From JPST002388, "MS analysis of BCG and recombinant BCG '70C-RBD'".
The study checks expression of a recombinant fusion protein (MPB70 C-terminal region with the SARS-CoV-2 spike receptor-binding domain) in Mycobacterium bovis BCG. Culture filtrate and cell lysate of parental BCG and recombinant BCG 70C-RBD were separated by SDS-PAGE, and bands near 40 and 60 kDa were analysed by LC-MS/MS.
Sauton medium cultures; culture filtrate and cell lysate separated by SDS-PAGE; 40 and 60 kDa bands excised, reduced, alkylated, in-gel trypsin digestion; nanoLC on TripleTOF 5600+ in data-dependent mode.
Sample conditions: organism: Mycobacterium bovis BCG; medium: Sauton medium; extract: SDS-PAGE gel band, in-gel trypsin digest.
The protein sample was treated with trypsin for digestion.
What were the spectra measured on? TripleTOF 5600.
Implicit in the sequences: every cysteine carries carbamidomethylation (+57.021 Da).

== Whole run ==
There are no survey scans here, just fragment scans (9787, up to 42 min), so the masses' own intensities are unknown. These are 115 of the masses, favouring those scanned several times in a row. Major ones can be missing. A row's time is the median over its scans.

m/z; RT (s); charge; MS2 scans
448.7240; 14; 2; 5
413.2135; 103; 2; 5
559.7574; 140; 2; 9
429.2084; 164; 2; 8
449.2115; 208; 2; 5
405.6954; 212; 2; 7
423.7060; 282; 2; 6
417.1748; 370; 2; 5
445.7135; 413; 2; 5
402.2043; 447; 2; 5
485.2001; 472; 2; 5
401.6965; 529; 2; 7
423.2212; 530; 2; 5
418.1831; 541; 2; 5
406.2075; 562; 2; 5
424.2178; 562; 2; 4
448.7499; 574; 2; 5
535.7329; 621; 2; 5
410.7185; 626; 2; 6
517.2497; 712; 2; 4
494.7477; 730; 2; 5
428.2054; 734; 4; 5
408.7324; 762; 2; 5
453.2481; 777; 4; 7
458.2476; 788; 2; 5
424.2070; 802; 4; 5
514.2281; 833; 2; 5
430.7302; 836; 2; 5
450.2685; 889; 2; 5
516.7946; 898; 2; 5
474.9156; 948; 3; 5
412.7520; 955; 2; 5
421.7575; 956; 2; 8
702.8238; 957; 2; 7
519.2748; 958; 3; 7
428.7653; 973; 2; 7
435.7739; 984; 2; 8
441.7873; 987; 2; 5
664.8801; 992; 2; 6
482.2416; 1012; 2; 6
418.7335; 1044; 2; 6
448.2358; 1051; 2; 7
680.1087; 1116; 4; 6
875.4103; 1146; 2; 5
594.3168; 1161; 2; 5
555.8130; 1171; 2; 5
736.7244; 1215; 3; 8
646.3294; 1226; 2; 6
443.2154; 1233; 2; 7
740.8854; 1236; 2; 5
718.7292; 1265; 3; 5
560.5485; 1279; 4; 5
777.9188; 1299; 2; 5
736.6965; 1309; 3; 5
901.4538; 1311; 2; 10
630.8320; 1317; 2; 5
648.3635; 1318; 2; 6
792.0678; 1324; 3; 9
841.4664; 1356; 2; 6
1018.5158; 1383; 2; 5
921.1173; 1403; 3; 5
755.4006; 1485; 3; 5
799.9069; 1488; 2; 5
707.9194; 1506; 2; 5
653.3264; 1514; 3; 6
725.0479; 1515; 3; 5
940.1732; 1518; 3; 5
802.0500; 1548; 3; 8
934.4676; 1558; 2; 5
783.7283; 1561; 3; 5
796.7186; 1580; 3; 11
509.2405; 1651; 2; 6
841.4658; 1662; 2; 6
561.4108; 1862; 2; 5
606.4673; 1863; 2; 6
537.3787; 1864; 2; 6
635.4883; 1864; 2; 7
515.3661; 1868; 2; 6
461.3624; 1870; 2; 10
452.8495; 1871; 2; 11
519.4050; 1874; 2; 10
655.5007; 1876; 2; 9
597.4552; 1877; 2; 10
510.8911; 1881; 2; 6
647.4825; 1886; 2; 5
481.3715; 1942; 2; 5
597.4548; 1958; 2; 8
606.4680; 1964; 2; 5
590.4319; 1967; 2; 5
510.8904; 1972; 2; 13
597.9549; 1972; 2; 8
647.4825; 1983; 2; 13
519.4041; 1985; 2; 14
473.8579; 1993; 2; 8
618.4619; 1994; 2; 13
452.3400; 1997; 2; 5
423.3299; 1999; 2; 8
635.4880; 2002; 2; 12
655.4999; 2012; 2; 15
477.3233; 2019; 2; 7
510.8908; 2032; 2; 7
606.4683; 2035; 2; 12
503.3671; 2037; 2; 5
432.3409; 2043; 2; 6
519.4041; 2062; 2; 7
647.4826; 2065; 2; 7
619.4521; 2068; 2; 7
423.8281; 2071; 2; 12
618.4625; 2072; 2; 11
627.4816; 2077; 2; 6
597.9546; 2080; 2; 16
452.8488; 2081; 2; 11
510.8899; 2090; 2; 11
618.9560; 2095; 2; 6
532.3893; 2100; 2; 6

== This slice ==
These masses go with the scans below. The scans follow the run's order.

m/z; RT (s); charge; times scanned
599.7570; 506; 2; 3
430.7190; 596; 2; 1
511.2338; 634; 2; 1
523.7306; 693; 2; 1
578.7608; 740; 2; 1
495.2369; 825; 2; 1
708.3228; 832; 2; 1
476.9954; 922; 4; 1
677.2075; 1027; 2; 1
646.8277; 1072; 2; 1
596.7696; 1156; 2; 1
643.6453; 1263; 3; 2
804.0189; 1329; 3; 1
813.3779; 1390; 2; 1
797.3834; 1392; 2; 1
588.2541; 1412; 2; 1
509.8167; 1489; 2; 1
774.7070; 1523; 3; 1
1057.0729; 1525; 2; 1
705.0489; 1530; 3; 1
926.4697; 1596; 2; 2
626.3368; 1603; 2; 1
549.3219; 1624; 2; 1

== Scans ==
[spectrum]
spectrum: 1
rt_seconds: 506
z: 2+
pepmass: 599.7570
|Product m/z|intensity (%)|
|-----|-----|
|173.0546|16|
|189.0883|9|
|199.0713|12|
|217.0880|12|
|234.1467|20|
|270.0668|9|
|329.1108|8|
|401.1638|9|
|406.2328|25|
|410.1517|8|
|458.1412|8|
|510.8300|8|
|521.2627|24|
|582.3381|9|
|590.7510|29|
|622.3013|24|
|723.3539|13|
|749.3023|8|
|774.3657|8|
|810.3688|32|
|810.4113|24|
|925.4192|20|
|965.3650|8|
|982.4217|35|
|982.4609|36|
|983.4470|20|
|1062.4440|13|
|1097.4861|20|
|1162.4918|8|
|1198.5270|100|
Interpretation: TDGDSTTDTASK (high)
Interpreted peaks: y2+ = 234.1467, y4+ = 406.2328, y5+ = 521.2627, y6+ = 622.3013, y7+ = 723.3539, y8+ = 810.3688, y9+ = 925.4192, y10+ = 982.4217, y11+ = 1097.4861, b2+ = 217.0880, b10+ = 965.3650, b2-H2O+ = 199.0713, b5-H2O+ = 458.1412, a2+ = 189.0883, precursor-H2O++ = 590.7510, precursor+ = 1198.5270, internal DG = 173.0546

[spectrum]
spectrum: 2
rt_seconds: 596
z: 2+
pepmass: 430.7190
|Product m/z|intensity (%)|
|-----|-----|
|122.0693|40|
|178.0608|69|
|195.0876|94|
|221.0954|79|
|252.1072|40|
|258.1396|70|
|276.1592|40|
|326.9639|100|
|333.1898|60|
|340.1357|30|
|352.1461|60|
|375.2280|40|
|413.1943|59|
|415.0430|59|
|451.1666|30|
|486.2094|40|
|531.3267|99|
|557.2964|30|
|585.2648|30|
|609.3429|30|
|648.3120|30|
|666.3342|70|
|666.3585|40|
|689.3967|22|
Interpretation: GHGYAVEK (fairly high)
Interpreted peaks: y2+ = 276.1592, y3+ = 375.2280, y5+ = 609.3429, y6+ = 666.3342, b2+ = 195.0876, b3+ = 252.1072, b5+ = 486.2094, b6+ = 585.2648, y2-H2O+ = 258.1396, y6-H2O+ = 648.3120

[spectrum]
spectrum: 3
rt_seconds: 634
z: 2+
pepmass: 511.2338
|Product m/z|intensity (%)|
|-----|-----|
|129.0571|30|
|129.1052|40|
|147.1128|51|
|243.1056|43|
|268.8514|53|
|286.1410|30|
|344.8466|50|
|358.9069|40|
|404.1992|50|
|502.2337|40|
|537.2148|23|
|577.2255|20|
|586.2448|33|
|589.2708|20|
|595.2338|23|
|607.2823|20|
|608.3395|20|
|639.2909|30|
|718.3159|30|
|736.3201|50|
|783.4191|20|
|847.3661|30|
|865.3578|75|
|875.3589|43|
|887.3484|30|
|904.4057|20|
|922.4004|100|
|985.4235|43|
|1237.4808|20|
Interpretation: VGEENAGW[Dioxidation]K (fairly high)
Interpreted peaks: y1+ = 147.1128, y5+ = 607.2823, y6+ = 736.3201, y7+ = 865.3578, y8+ = 922.4004, b3+ = 286.1410, b8+ = 875.3589, y3-H2O+ = 404.1992, y6-H2O+ = 718.3159, y7-H2O+ = 847.3661, y8-H2O+ = 904.4057, b7-H2O+ = 639.2909, a2+ = 129.1052, precursor-H2O++ = 502.2337, internal NAG = 243.1056

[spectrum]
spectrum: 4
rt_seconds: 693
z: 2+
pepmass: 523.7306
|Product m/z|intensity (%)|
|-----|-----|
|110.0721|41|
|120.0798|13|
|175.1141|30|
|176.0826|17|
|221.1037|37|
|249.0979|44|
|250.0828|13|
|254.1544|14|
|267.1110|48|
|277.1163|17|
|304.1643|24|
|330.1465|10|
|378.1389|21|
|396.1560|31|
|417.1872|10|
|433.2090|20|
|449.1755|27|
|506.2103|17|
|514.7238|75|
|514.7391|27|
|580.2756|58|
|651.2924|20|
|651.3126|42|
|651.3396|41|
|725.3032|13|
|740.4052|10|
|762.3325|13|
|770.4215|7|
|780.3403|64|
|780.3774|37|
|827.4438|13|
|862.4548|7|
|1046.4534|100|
Interpretation: EHEAFEER (high)
Interpreted peaks: y2+ = 304.1643, y3+ = 433.2090, y4+ = 580.2756, y5+ = 651.3126, y6+ = 780.3403, b2+ = 267.1110, b3+ = 396.1560, y6-H2O+ = 762.3325, b2-H2O+ = 249.0979, b3-H2O+ = 378.1389, b4-H2O+ = 449.1755, b6-H2O+ = 725.3032, precursor-H2O++ = 514.7238, precursor+ = 1046.4534, internal FE = 277.1163, Imm-H = 110.0721, Imm-F = 120.0798

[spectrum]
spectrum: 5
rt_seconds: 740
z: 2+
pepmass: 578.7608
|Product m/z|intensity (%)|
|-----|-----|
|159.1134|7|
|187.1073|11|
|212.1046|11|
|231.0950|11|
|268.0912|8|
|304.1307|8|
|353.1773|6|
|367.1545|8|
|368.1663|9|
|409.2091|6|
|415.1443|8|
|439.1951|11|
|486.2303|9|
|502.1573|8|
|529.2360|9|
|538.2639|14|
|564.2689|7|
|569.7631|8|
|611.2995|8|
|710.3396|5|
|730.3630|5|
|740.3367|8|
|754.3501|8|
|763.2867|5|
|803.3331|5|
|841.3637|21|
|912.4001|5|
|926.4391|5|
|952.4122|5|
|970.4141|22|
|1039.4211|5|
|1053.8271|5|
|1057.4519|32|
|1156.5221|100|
Interpretation: VSESDTVAHPD (high)
Interpreted peaks: y2+ = 231.0950, y3+ = 368.1663, y4+ = 439.1951, y5+ = 538.2639, y7+ = 754.3501, y8+ = 841.3637, y9+ = 970.4141, y10+ = 1057.4519, y10++ = 529.2360, b2+ = 187.1073, b9+ = 926.4391, y9-H2O+ = 952.4122, y10-H2O+ = 1039.4211, a2+ = 159.1134, precursor-H2O++ = 569.7631, precursor+ = 1156.5221

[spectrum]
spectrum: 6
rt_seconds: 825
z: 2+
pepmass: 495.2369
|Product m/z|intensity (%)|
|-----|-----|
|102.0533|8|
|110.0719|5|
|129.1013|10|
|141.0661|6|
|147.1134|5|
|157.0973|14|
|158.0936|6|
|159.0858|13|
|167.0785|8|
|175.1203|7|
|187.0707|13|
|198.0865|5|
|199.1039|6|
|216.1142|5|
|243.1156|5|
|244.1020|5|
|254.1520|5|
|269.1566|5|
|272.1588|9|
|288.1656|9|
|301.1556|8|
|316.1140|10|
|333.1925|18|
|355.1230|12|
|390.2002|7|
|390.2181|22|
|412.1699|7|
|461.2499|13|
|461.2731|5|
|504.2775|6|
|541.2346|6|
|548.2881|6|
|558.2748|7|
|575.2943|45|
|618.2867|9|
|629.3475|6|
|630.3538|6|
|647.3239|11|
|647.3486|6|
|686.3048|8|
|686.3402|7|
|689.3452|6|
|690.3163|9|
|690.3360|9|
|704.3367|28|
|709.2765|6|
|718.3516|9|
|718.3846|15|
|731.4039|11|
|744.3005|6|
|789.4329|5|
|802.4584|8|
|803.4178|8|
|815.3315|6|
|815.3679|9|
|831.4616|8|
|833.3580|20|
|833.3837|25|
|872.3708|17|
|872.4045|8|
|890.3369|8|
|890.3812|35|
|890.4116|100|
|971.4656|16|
Against scan 3, this peptide measures about 31.99 Da lighter. The peaks in common include that scan's y1+. Moved by the same mass: that scan's y5+ to 575.2943, y6+ to 704.3367, y8+ to 890.4116.
Interpretation: VGEENAGWK (high)
Interpreted peaks: y1+ = 147.1134, y2+ = 333.1925, y3+ = 390.2181, y4+ = 461.2499, y5+ = 575.2943, y6+ = 704.3367, y7+ = 833.3837, y8+ = 890.4116, b2+ = 157.0973, y5-NH3+ = 558.2748, y7-H2O+ = 815.3679, y8-H2O+ = 872.4045, a2+ = 129.1013, internal GE = 187.0707, internal GEE = 316.1140, Imm-E = 102.0533

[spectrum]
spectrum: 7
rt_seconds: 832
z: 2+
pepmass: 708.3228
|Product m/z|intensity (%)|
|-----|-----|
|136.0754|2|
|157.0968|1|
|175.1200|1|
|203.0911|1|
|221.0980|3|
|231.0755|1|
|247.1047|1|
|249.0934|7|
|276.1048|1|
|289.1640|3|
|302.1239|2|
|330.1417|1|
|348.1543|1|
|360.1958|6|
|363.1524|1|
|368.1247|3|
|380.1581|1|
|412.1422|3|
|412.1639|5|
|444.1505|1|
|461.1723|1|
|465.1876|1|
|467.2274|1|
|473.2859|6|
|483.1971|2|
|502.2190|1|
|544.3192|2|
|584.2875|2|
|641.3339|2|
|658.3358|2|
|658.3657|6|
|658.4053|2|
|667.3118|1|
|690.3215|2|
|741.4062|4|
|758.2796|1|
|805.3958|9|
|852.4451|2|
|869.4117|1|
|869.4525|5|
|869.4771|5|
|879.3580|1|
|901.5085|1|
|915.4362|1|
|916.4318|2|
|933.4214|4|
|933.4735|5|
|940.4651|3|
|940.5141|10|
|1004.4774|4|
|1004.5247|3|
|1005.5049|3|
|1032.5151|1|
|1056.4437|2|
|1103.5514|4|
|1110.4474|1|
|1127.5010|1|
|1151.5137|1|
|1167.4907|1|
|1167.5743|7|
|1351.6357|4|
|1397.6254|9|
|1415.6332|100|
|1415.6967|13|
Interpretation: M[Oxidation]TYAQM[Oxidation]NALANR (high)
Interpreted peaks: y1+ = 175.1200, y2+ = 289.1640, y3+ = 360.1958, y4+ = 473.2859, y5+ = 544.3192, y6+ = 658.3657, y7+ = 805.3958, y8+ = 933.4735, y8++ = 467.2274, y9+ = 1004.4774, y10+ = 1167.5743, y10++ = 584.2875, b2+ = 249.0934, b3+ = 412.1639, b4+ = 483.1971, b6+ = 758.2796, b9+ = 1056.4437, b10+ = 1127.5010, y6-NH3+ = 641.3339, y7-CH4SO+ = 741.4062, y8-CH4SO+ = 869.4525, y8-NH3+ = 916.4318, y9-CH4SO+ = 940.5141, y10-CH4SO+ = 1103.5514, b2-H2O+ = 231.0755, b3-CH4SO+ = 348.1543, b4-H2O+ = 465.1876, b10-NH3+ = 1110.4474, a2+ = 221.0980, precursor+ = 1415.6332, Imm-Y = 136.0754

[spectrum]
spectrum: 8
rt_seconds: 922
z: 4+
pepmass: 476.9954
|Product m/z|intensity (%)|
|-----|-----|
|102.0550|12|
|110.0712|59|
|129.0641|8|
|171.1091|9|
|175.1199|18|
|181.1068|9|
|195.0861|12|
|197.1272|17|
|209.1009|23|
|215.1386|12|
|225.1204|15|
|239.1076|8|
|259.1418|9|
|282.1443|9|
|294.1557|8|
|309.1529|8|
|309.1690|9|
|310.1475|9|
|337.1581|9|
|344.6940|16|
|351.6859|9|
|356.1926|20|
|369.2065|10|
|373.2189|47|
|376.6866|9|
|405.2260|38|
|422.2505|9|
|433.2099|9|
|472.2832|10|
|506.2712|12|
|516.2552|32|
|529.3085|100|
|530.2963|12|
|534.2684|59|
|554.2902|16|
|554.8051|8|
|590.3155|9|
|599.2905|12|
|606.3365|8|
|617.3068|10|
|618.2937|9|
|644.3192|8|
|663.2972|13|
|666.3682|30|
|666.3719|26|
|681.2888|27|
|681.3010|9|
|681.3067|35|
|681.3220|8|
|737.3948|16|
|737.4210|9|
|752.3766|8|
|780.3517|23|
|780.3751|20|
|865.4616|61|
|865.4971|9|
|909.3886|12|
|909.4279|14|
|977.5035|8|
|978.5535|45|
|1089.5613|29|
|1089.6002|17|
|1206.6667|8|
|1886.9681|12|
Interpretation: ELAHTM[Oxidation]VELGAAHGVPTR (high)
Interpreted peaks: y1+ = 175.1199, y3+ = 373.2189, y4+ = 472.2832, y5+ = 529.3085, y6+ = 666.3682, y7+ = 737.3948, y7++ = 369.2065, y9+ = 865.4616, y10+ = 978.5535, y11++ = 554.2902, y12+ = 1206.6667, y2-NH3+ = 259.1418, y3-NH3+ = 356.1926, y11-H2O+ = 1089.5613, b2-H2O+ = 225.1204, b4-H2O+ = 433.2099, b5-H2O+ = 534.2684, b6-H2O+ = 681.3010, b7-H2O+ = 780.3751, b8-H2O+ = 909.4279, a1+ = 102.0550, a2+ = 215.1386, internal GA = 129.0641, internal LG = 171.1091, internal AH-CO = 181.1068, internal HG = 195.0861, internal VP = 197.1272, internal AH = 209.1009, internal HGV = 294.1557, internal AHT = 310.1475, internal GAAH = 337.1581, Imm-H = 110.0712

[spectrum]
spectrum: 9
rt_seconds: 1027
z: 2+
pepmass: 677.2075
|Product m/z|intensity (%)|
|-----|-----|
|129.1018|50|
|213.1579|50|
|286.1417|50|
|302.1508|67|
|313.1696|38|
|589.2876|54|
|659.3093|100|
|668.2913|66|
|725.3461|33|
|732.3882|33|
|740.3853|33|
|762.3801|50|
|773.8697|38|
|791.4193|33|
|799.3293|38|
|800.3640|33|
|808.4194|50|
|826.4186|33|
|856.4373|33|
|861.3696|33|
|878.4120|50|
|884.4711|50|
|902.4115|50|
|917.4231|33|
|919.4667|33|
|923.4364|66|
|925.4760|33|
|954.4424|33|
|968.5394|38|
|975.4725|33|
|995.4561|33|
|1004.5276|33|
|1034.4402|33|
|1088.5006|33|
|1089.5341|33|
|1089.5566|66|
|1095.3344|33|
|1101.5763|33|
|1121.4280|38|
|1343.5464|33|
Interpretation: no confident match

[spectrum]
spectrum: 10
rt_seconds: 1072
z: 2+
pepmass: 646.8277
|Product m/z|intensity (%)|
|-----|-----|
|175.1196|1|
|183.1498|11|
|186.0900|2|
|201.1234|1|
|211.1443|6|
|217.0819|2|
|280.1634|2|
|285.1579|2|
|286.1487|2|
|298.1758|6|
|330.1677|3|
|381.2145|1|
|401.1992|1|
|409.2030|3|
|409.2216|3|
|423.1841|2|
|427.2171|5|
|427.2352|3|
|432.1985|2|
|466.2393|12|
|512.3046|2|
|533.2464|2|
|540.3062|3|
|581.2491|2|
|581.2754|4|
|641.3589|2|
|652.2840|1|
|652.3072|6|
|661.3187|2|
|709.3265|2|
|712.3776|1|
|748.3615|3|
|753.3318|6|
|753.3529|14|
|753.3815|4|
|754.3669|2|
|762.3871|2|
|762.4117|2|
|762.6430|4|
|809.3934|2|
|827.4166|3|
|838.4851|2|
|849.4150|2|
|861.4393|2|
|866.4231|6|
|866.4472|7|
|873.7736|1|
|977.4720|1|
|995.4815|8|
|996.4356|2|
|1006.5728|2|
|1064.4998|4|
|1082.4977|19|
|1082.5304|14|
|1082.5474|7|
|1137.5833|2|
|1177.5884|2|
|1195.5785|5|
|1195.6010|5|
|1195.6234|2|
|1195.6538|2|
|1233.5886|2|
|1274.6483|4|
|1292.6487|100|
Interpretation: PLSELTADYQR (high)
Interpreted peaks: y1+ = 175.1196, y3+ = 466.2393, y4+ = 581.2754, y5+ = 652.3072, y6+ = 753.3529, y7+ = 866.4472, y8+ = 995.4815, y9+ = 1082.4977, y10+ = 1195.6010, b2+ = 211.1443, b3+ = 298.1758, b4+ = 427.2171, b5+ = 540.3062, b6+ = 641.3589, b7+ = 712.3776, b8+ = 827.4166, y2-NH3+ = 286.1487, y7-NH3+ = 849.4150, y8-H2O+ = 977.4720, y9-H2O+ = 1064.4998, y9-NH3++ = 533.2464, y10-H2O+ = 1177.5884, b3-H2O+ = 280.1634, b4-H2O+ = 409.2030, b8-H2O+ = 809.3934, a2+ = 183.1498, a5+ = 512.3046, precursor+ = 1292.6487, internal LSE = 330.1677, internal LTAD = 401.1992, y6+ iso1 = 754.3669

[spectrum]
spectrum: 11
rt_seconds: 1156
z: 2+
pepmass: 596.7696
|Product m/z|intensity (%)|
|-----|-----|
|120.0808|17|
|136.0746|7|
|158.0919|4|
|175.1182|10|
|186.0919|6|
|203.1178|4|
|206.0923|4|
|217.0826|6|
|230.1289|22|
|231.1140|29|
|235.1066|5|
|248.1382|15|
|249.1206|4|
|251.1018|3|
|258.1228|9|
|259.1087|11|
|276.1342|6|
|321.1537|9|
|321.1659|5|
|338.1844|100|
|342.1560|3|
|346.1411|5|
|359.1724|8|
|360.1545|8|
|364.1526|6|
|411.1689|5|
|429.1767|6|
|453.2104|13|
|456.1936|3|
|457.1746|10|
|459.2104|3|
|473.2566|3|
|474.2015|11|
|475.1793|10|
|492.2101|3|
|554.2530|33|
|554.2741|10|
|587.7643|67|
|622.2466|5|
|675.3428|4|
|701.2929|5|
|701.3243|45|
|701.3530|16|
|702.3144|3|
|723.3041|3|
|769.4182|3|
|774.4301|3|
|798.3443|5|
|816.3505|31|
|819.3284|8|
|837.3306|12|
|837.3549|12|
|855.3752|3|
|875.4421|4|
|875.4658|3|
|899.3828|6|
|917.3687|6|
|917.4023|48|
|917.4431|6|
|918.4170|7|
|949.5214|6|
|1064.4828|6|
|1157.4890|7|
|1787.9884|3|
Interpretation: QFTDFTDYR (fairly high)
Interpreted peaks: y1+ = 175.1182, y2+ = 338.1844, y3+ = 453.2104, y4+ = 554.2530, y5+ = 701.3243, y6+ = 816.3505, y7+ = 917.4023, y7++ = 459.2104, y8+ = 1064.4828, b2+ = 276.1342, b4+ = 492.2101, b7+ = 855.3752, y1-NH3+ = 158.0919, y2-NH3+ = 321.1537, y5-H2O++ = 342.1560, y6-H2O+ = 798.3443, y7-H2O+ = 899.3828, b2-H2O+ = 258.1228, b2-NH3+ = 259.1087, b3-H2O+ = 359.1724, b3-NH3+ = 360.1545, b4-H2O+ = 474.2015, b4-NH3+ = 475.1793, b5-NH3+ = 622.2466, b6-NH3+ = 723.3041, b7-H2O+ = 837.3306, a2+ = 248.1382, precursor-H2O++ = 587.7643, internal TD = 217.0826, internal FT-H2O = 231.1140, internal FT = 249.1206, internal FTD-H2O = 346.1411, internal FTD = 364.1526, Imm-F = 120.0808, Imm-Y = 136.0746, y7+ iso1 = 918.4170

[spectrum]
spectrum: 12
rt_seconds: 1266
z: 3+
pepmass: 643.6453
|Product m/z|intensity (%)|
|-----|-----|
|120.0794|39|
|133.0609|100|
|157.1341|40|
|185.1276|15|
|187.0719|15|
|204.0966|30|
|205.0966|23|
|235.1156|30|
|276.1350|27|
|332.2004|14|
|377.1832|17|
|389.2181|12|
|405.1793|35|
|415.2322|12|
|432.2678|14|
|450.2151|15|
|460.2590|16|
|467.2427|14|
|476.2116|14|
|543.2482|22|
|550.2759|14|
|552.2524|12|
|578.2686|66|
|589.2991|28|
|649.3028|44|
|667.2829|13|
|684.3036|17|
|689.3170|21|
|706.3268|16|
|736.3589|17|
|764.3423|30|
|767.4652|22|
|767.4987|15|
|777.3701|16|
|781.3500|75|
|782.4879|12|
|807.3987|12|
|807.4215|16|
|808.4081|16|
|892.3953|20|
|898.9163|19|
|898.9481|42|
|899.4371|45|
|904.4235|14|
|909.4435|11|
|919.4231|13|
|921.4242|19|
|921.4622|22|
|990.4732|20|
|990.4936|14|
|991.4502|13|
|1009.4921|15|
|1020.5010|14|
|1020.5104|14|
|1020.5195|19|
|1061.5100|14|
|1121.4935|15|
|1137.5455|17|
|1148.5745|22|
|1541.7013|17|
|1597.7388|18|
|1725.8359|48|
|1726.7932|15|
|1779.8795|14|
Interpretation: ALFGAEFANVQPHSGAQAN (high)
Interpreted peaks: y1+ = 133.0609, y2+ = 204.0966, y7+ = 684.3036, y8+ = 781.3500, y9+ = 909.4435, b2+ = 185.1276, b3+ = 332.2004, b4+ = 389.2181, b5+ = 460.2590, b6+ = 589.2991, b7+ = 736.3589, b8+ = 807.3987, b9+ = 921.4622, b10+ = 1020.5104, b11+ = 1148.5745, b16+ = 1597.7388, b17+ = 1725.8359, b18++ = 898.9481, y2-NH3+ = 187.0719, y7-NH3+ = 667.2829, y8-NH3+ = 764.3423, y9-NH3+ = 892.3953, y10-H2O+ = 990.4732, y10-NH3+ = 991.4502, y17-H2O+ = 1726.7932, b9-NH3+ = 904.4235, b18-NH3+ = 1779.8795, a2+ = 157.1341, internal FG = 205.0966, internal PH = 235.1156, internal FGA = 276.1350, internal FGAE = 405.1793, internal QPHS = 450.2151, internal PHSGAQ = 578.2686, Imm-F = 120.0794, b18++ iso1 = 899.4371

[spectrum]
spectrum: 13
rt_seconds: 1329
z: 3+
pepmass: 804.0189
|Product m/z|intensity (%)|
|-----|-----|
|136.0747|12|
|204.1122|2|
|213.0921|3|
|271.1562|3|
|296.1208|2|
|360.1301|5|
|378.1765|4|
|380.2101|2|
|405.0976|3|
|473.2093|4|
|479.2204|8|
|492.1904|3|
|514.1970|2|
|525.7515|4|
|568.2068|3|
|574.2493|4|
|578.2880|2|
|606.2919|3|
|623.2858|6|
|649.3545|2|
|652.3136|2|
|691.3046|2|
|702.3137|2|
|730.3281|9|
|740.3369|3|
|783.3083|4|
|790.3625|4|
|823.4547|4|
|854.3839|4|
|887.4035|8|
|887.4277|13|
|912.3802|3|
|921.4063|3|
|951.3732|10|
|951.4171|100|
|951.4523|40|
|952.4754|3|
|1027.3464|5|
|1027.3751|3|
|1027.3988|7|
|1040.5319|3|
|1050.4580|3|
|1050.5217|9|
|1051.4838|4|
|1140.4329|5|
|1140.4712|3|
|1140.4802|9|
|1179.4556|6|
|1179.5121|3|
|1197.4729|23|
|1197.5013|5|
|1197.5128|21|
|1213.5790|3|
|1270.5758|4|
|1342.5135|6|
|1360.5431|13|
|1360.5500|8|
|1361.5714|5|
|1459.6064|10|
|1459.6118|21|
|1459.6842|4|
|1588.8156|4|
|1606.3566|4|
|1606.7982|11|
Interpretation: IGSM[Oxidation]FACEDLGYVPDM[Oxidation]ITCAK (high)
Interpreted peaks: y3+ = 378.1765, y4+ = 479.2204, y7+ = 854.3839, y8+ = 951.4171, y9+ = 1050.5217, y9++ = 525.7515, y10+ = 1213.5790, y11+ = 1270.5758, b6+ = 623.2858, b7+ = 783.3083, b8+ = 912.3802, b9+ = 1027.3751, b10+ = 1140.4712, b11+ = 1197.5013, b12+ = 1360.5500, b13+ = 1459.6118, y8-CH4SO+ = 887.4277, y16-NH3++ = 921.4063, b11-H2O+ = 1179.4556, b12-H2O+ = 1342.5135, internal PDM[Oxidation]I = 473.2093, internal PDM[Oxidation]IT = 574.2493, Imm-Y = 136.0747, b12+ iso1 = 1361.5714

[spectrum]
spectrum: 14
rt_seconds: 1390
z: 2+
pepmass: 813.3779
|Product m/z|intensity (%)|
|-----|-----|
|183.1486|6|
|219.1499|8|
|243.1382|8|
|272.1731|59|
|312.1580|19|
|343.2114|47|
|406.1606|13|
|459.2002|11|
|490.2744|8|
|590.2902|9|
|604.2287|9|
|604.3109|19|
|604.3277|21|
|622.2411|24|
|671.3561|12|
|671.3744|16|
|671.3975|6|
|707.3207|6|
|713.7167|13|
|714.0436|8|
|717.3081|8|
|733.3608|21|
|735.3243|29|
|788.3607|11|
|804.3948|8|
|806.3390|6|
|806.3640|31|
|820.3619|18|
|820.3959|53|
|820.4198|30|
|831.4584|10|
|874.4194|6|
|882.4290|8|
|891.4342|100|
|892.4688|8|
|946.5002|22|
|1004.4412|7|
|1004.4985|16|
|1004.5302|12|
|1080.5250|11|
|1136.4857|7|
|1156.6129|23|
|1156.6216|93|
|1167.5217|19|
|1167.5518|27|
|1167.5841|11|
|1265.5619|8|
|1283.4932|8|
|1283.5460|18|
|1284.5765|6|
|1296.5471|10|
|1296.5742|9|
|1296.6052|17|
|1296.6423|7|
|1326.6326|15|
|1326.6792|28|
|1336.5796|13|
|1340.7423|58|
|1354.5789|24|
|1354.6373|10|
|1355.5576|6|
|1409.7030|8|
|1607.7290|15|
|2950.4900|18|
Interpretation: DTLEM[Dioxidation]IASENFAPR (fairly high)
Interpreted peaks: y2+ = 272.1731, y3+ = 343.2114, y4+ = 490.2744, y5+ = 604.3277, y6+ = 733.3608, y7+ = 820.3959, y8+ = 891.4342, y9+ = 1004.5302, y10+ = 1167.5518, y11+ = 1296.5742, y12+ = 1409.7030, b4+ = 459.2002, b5+ = 622.2411, b6+ = 735.3243, b7+ = 806.3640, b10+ = 1136.4857, b11+ = 1283.5460, b12+ = 1354.5789, y8-NH3+ = 874.4194, b3-H2O+ = 312.1580, b5-H2O+ = 604.2287, b6-H2O+ = 717.3081, b7-H2O+ = 788.3607, b9-H2O+ = 1004.4412, b11-H2O+ = 1265.5619, b12-H2O+ = 1336.5796, a6+ = 707.3207, precursor-H2O++ = 804.3948, internal LE = 243.1382, internal LEM[Dioxidation] = 406.1606

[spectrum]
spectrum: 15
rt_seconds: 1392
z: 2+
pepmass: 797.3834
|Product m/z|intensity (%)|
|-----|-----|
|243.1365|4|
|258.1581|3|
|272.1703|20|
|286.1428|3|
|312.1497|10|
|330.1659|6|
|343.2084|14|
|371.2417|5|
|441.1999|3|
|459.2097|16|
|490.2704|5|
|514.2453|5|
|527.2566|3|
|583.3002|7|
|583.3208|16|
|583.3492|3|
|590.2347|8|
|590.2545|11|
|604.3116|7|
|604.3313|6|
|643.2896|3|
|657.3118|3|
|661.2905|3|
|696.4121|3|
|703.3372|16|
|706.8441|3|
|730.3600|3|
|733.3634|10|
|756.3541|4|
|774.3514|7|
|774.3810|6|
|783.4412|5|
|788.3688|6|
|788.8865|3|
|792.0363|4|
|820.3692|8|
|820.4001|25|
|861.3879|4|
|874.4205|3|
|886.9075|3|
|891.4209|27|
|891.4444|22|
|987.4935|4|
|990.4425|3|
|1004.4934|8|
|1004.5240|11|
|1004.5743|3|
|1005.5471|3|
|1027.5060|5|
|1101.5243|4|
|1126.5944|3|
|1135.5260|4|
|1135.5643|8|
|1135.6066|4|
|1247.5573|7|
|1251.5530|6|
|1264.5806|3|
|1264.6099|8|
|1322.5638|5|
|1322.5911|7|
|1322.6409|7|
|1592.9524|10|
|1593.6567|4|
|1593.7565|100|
Relative to scan 14, the neutral mass is about 31.99 Da lighter. Shared peaks include that scan's b4+, y2+, y3+, y4+, y6+, y7+, y8+ and y9+. Shifted by that mass: scan 14's b5+ to 590.2545, b6+ to 703.3372, b7+ to 774.3810, b11+ to 1251.5530, b12+ to 1322.5911.
Interpretation: DTLEMIASENFAPR (high)
Interpreted peaks: y2+ = 272.1703, y3+ = 343.2084, y4+ = 490.2704, y5+ = 604.3116, y6+ = 733.3634, y7+ = 820.4001, y8+ = 891.4209, y9+ = 1004.5240, y10+ = 1135.5643, y11+ = 1264.6099, b3+ = 330.1659, b4+ = 459.2097, b5+ = 590.2545, b6+ = 703.3372, b7+ = 774.3810, b8+ = 861.3879, b9+ = 990.4425, b11+ = 1251.5530, b12+ = 1322.5911, y8-NH3+ = 874.4205, y9-NH3+ = 987.4935, y11-NH3+ = 1247.5573, b3-H2O+ = 312.1497, b4-H2O+ = 441.1999, b7-H2O+ = 756.3541, precursor-H2O++ = 788.3688, precursor-NH3++ = 788.8865, precursor+ = 1593.7565, internal LE = 243.1365

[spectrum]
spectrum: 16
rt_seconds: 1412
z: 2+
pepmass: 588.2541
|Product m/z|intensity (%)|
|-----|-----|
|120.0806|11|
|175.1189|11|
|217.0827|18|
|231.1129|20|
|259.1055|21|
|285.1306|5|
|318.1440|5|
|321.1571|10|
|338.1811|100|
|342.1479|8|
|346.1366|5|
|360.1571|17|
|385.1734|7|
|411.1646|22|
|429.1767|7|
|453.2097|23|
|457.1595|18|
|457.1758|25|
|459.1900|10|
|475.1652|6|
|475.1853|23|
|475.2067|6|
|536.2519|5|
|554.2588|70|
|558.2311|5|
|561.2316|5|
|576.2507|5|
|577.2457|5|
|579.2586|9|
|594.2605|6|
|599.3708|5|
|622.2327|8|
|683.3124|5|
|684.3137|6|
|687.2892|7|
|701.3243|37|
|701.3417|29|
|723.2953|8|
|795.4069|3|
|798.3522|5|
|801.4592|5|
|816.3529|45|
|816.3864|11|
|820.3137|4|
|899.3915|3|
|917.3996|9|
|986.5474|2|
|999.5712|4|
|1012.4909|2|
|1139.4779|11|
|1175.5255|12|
Against scan 11, the neutral mass is about 17.03 Da lighter. The peaks in common include scan 11's y1+, y2+, y3+, y4+, y5+, y6+ and y7+. Shifted by that mass: scan 11's b2+ to 259.1055, b4+ to 475.1853.
Interpretation: [Gln->pyro-Glu]-QFTDFTDYR (high)
Interpreted peaks: y1+ = 175.1189, y2+ = 338.1811, y3+ = 453.2097, y4+ = 554.2588, y5+ = 701.3243, y6+ = 816.3529, y7+ = 917.3996, b2+ = 259.1055, b3+ = 360.1571, b4+ = 475.1853, b6+ = 723.2953, y2-NH3+ = 321.1571, y4-H2O+ = 536.2519, y5-H2O+ = 683.3124, y5-NH3+ = 684.3137, y6-H2O+ = 798.3522, y7-H2O+ = 899.3915, b3-H2O+ = 342.1479, b4-H2O+ = 457.1758, b7-H2O+ = 820.3137, a2+ = 231.1129, precursor-H2O++ = 579.2586, internal TD = 217.0827, Imm-F = 120.0806

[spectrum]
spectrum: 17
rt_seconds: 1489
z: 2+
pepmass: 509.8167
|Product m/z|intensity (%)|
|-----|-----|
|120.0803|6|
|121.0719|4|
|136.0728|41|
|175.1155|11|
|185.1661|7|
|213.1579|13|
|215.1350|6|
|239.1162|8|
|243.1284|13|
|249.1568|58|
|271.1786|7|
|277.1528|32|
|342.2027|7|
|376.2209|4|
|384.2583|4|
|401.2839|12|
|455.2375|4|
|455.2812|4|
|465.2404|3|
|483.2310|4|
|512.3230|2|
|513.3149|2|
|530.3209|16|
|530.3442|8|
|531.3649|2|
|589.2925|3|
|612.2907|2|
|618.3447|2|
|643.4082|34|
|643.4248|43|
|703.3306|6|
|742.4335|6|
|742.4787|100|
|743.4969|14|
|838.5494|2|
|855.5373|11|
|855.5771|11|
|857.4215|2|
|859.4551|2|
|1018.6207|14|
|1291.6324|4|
Interpretation: YLVLELLR (high)
Interpreted peaks: y1+ = 175.1155, y3+ = 401.2839, y4+ = 530.3209, y5+ = 643.4082, y6+ = 742.4787, b2+ = 277.1528, b3+ = 376.2209, b5+ = 618.3447, y2-NH3+ = 271.1786, y3-NH3+ = 384.2583, y4-H2O+ = 512.3230, a2+ = 249.1568, precursor+ = 1018.6207, internal LV-CO = 185.1661, internal LV = 213.1579, internal LE-CO = 215.1350, internal LE = 243.1284, internal VLE = 342.2027, internal LVLE = 455.2812, Imm-Y = 136.0728

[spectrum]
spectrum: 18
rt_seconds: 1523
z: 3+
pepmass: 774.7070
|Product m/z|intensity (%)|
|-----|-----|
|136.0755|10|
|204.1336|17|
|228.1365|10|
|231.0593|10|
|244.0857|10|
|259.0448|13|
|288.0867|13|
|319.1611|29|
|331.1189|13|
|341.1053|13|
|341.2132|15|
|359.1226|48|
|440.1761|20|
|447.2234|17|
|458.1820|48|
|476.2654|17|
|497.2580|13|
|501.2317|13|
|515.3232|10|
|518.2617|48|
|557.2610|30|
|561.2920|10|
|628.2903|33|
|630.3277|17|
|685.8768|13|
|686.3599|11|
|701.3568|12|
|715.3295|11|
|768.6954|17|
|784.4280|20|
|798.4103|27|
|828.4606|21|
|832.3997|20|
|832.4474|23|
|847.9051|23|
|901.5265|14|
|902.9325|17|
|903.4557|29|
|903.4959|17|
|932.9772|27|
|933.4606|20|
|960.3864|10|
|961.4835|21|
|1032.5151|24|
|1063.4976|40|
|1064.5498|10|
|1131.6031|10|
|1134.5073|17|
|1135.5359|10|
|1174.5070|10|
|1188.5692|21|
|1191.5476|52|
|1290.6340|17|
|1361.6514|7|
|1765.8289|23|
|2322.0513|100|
Interpretation: DDGAVVAGLYAVGACASNIAQDGK (high)
Interpreted peaks: y2+ = 204.1336, y3+ = 319.1611, y4+ = 447.2234, y5+ = 518.2617, y8+ = 832.3997, y9+ = 903.4557, y10+ = 1063.4976, y11+ = 1134.5073, y12+ = 1191.5476, y13+ = 1290.6340, y14+ = 1361.6514, y17++ = 847.9051, y18+ = 1765.8289, y19++ = 932.9772, b2+ = 231.0593, b3+ = 288.0867, b4+ = 359.1226, b5+ = 458.1820, b6+ = 557.2610, b7+ = 628.2903, b9+ = 798.4103, b10+ = 961.4835, b11+ = 1032.5151, b12+ = 1131.6031, b13+ = 1188.5692, y5-NH3+ = 501.2317, y12-NH3+ = 1174.5070, b4-H2O+ = 341.1053, b5-H2O+ = 440.1761, a10+ = 933.4606, precursor-H2O+++ = 768.6954, internal NI = 228.1365, Imm-Y = 136.0755

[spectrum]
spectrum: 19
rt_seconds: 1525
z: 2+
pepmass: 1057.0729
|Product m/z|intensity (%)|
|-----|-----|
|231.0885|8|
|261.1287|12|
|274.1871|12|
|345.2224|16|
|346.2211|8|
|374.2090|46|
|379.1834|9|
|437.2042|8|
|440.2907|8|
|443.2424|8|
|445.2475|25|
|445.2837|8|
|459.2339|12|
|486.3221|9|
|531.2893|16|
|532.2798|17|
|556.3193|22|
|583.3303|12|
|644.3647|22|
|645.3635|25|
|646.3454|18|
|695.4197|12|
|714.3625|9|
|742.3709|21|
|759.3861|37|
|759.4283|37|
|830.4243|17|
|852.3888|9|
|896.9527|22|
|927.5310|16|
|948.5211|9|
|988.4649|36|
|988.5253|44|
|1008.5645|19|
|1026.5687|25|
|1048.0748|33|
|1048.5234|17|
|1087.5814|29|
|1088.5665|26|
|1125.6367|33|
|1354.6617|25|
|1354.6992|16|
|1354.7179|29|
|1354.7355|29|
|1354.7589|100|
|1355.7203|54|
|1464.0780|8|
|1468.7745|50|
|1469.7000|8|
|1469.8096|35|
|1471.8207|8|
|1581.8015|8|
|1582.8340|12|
Interpretation: M[Oxidation]LLASLNPAVVSAADIADAVR (high)
Interpreted peaks: y2+ = 274.1871, y3+ = 345.2224, y5+ = 531.2893, y6+ = 644.3647, y8+ = 830.4243, y10+ = 988.5253, y11+ = 1087.5814, y15+ = 1468.7745, b2+ = 261.1287, b3+ = 374.2090, b4+ = 445.2475, b5+ = 532.2798, b6+ = 645.3635, b7+ = 759.3861, b10+ = 1026.5687, b11+ = 1125.6367, b14+ = 1354.7355, b15+ = 1469.8096, b16+ = 1582.8340, b7-NH3+ = 742.3709, b10-H2O+ = 1008.5645, a3+ = 346.2211, precursor-H2O++ = 1048.0748, precursor-NH3++ = 1048.5234, y11+ iso1 = 1088.5665

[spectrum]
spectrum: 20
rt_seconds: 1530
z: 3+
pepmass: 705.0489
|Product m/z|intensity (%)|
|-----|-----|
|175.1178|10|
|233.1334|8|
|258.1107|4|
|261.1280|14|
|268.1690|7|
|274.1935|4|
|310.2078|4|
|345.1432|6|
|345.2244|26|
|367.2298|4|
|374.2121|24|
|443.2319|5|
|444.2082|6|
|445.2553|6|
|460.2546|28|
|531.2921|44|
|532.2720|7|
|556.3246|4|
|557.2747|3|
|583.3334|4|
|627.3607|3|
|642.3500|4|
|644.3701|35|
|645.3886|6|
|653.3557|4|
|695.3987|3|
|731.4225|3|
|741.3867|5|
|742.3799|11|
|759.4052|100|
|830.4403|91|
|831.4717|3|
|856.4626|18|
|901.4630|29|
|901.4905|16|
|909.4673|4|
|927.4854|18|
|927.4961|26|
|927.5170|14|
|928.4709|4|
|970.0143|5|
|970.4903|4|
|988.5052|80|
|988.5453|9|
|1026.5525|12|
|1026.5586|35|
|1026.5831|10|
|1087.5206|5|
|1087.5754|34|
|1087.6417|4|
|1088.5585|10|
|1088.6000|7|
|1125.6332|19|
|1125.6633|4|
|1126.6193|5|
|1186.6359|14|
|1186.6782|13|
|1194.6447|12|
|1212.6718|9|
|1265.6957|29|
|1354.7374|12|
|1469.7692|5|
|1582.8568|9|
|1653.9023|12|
The same neutral mass as scan 19, in a different charge state and at about the same time. Shared peaks include that scan's b16+, y2+, y3+, y5+, y6+, y8+, y10+ and y11+.
Interpretation: M[Oxidation]LLASLNPAVVSAADIADAVR (high)
Interpreted peaks: y1+ = 175.1178, y2+ = 274.1935, y3+ = 345.2244, y4+ = 460.2546, y5+ = 531.2921, y6+ = 644.3701, y8+ = 830.4403, y9+ = 901.4630, y10+ = 988.5052, y11+ = 1087.5754, y12+ = 1186.6359, b2+ = 261.1280, b3+ = 374.2121, b4+ = 445.2553, b5+ = 532.2720, b7+ = 759.4052, b8+ = 856.4626, b9+ = 927.4961, b10+ = 1026.5586, b11+ = 1125.6332, b12+ = 1212.6718, b14+ = 1354.7374, b15+ = 1469.7692, b16+ = 1582.8568, b17+ = 1653.9023, y4-NH3+ = 443.2319, y10-H2O+ = 970.4903, b3-CH4SO+ = 310.2078, b6-H2O+ = 627.3607, b7-H2O+ = 741.3867, b7-NH3+ = 742.3799, b9-H2O+ = 909.4673, b12-H2O+ = 1194.6447, b13-H2O+ = 1265.6957, a2+ = 233.1334, a7+ = 731.4225, internal AAD = 258.1107, internal PAV = 268.1690, internal SAAD = 345.1432, internal PAVV = 367.2298, b11+ iso1 = 1126.6193

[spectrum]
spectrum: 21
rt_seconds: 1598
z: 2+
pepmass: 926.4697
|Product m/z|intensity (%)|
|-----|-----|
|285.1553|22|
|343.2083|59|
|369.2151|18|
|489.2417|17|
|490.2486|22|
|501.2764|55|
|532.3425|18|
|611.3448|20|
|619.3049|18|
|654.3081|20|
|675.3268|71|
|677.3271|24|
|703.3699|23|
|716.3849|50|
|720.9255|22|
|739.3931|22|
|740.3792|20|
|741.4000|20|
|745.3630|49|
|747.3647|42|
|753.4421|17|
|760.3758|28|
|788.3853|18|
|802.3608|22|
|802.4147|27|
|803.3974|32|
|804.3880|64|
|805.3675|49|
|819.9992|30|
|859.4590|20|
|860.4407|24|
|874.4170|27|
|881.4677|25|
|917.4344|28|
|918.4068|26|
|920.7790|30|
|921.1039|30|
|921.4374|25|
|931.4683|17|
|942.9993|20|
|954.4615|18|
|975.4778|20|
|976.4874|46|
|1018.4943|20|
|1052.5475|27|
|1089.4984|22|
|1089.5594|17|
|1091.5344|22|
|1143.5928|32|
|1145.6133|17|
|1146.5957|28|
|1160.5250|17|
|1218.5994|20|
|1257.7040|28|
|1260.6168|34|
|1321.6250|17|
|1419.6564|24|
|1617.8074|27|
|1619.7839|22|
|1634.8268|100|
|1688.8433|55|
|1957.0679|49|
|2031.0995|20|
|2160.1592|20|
Interpretation: unknown

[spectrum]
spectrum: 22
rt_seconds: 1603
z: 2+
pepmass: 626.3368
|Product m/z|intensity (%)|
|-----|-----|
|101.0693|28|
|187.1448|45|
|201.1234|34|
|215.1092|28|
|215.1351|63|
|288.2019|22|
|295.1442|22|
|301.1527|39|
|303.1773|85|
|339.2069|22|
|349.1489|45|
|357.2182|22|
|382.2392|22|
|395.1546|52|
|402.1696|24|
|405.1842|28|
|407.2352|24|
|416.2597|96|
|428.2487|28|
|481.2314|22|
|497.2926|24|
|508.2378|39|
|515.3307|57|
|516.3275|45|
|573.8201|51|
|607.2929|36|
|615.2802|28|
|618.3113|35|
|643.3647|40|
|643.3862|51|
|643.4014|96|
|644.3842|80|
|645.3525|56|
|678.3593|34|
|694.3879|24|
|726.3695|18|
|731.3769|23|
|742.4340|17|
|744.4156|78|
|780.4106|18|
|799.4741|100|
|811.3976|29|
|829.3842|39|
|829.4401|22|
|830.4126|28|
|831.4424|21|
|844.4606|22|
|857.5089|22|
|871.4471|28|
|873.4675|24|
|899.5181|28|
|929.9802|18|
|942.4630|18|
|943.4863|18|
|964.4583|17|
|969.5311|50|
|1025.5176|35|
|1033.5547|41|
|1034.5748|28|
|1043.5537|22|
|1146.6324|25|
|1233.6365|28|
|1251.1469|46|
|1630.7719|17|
Interpretation: [Gln->pyro-Glu]-QPADLVEEVLR (fairly high)
Interpreted peaks: y2+ = 288.2019, y5+ = 645.3525, y6+ = 744.4156, y7+ = 857.5089, y9+ = 1043.5537, b4+ = 395.1546, b5+ = 508.2378, b9+ = 964.4583, Imm-Q = 101.0693

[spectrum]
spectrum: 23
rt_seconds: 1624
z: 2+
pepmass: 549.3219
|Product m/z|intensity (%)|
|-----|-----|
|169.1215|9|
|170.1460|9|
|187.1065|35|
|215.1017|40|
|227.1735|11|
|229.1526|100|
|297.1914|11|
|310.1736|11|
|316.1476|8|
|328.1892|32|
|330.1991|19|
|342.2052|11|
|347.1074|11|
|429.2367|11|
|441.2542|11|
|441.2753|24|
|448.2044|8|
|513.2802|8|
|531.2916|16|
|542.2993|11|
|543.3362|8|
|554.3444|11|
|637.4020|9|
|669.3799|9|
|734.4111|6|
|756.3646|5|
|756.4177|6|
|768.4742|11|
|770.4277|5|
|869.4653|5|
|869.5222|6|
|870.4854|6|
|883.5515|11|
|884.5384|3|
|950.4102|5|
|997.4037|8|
Interpretation: no peptide assigned

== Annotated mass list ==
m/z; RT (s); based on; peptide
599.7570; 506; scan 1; TDGDSTTDTASK
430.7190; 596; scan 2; GHGYAVEK
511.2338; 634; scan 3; VGEENAGW[Dioxidation]K
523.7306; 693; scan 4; EHEAFEER
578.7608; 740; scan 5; VSESDTVAHPD
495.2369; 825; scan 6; VGEENAGWK
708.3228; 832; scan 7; M[Oxidation]TYAQM[Oxidation]NALANR
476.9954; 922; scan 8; ELAHTM[Oxidation]VELGAAHGVPTR
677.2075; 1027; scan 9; unlabelled
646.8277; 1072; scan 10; PLSELTADYQR
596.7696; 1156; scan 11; QFTDFTDYR
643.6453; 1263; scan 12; ALFGAEFANVQPHSGAQAN
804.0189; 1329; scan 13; IGSM[Oxidation]FACEDLGYVPDM[Oxidation]ITCAK
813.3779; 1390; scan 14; DTLEM[Dioxidation]IASENFAPR
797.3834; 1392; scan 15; DTLEMIASENFAPR
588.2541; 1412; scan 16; [Gln->pyro-Glu]-QFTDFTDYR
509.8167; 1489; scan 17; YLVLELLR
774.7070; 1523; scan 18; DDGAVVAGLYAVGACASNIAQDGK
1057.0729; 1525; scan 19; M[Oxidation]LLASLNPAVVSAADIADAVR
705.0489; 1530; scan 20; M[Oxidation]LLASLNPAVVSAADIADAVR
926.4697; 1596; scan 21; unlabelled
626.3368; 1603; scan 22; [Gln->pyro-Glu]-QPADLVEEVLR
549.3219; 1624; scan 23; unlabelled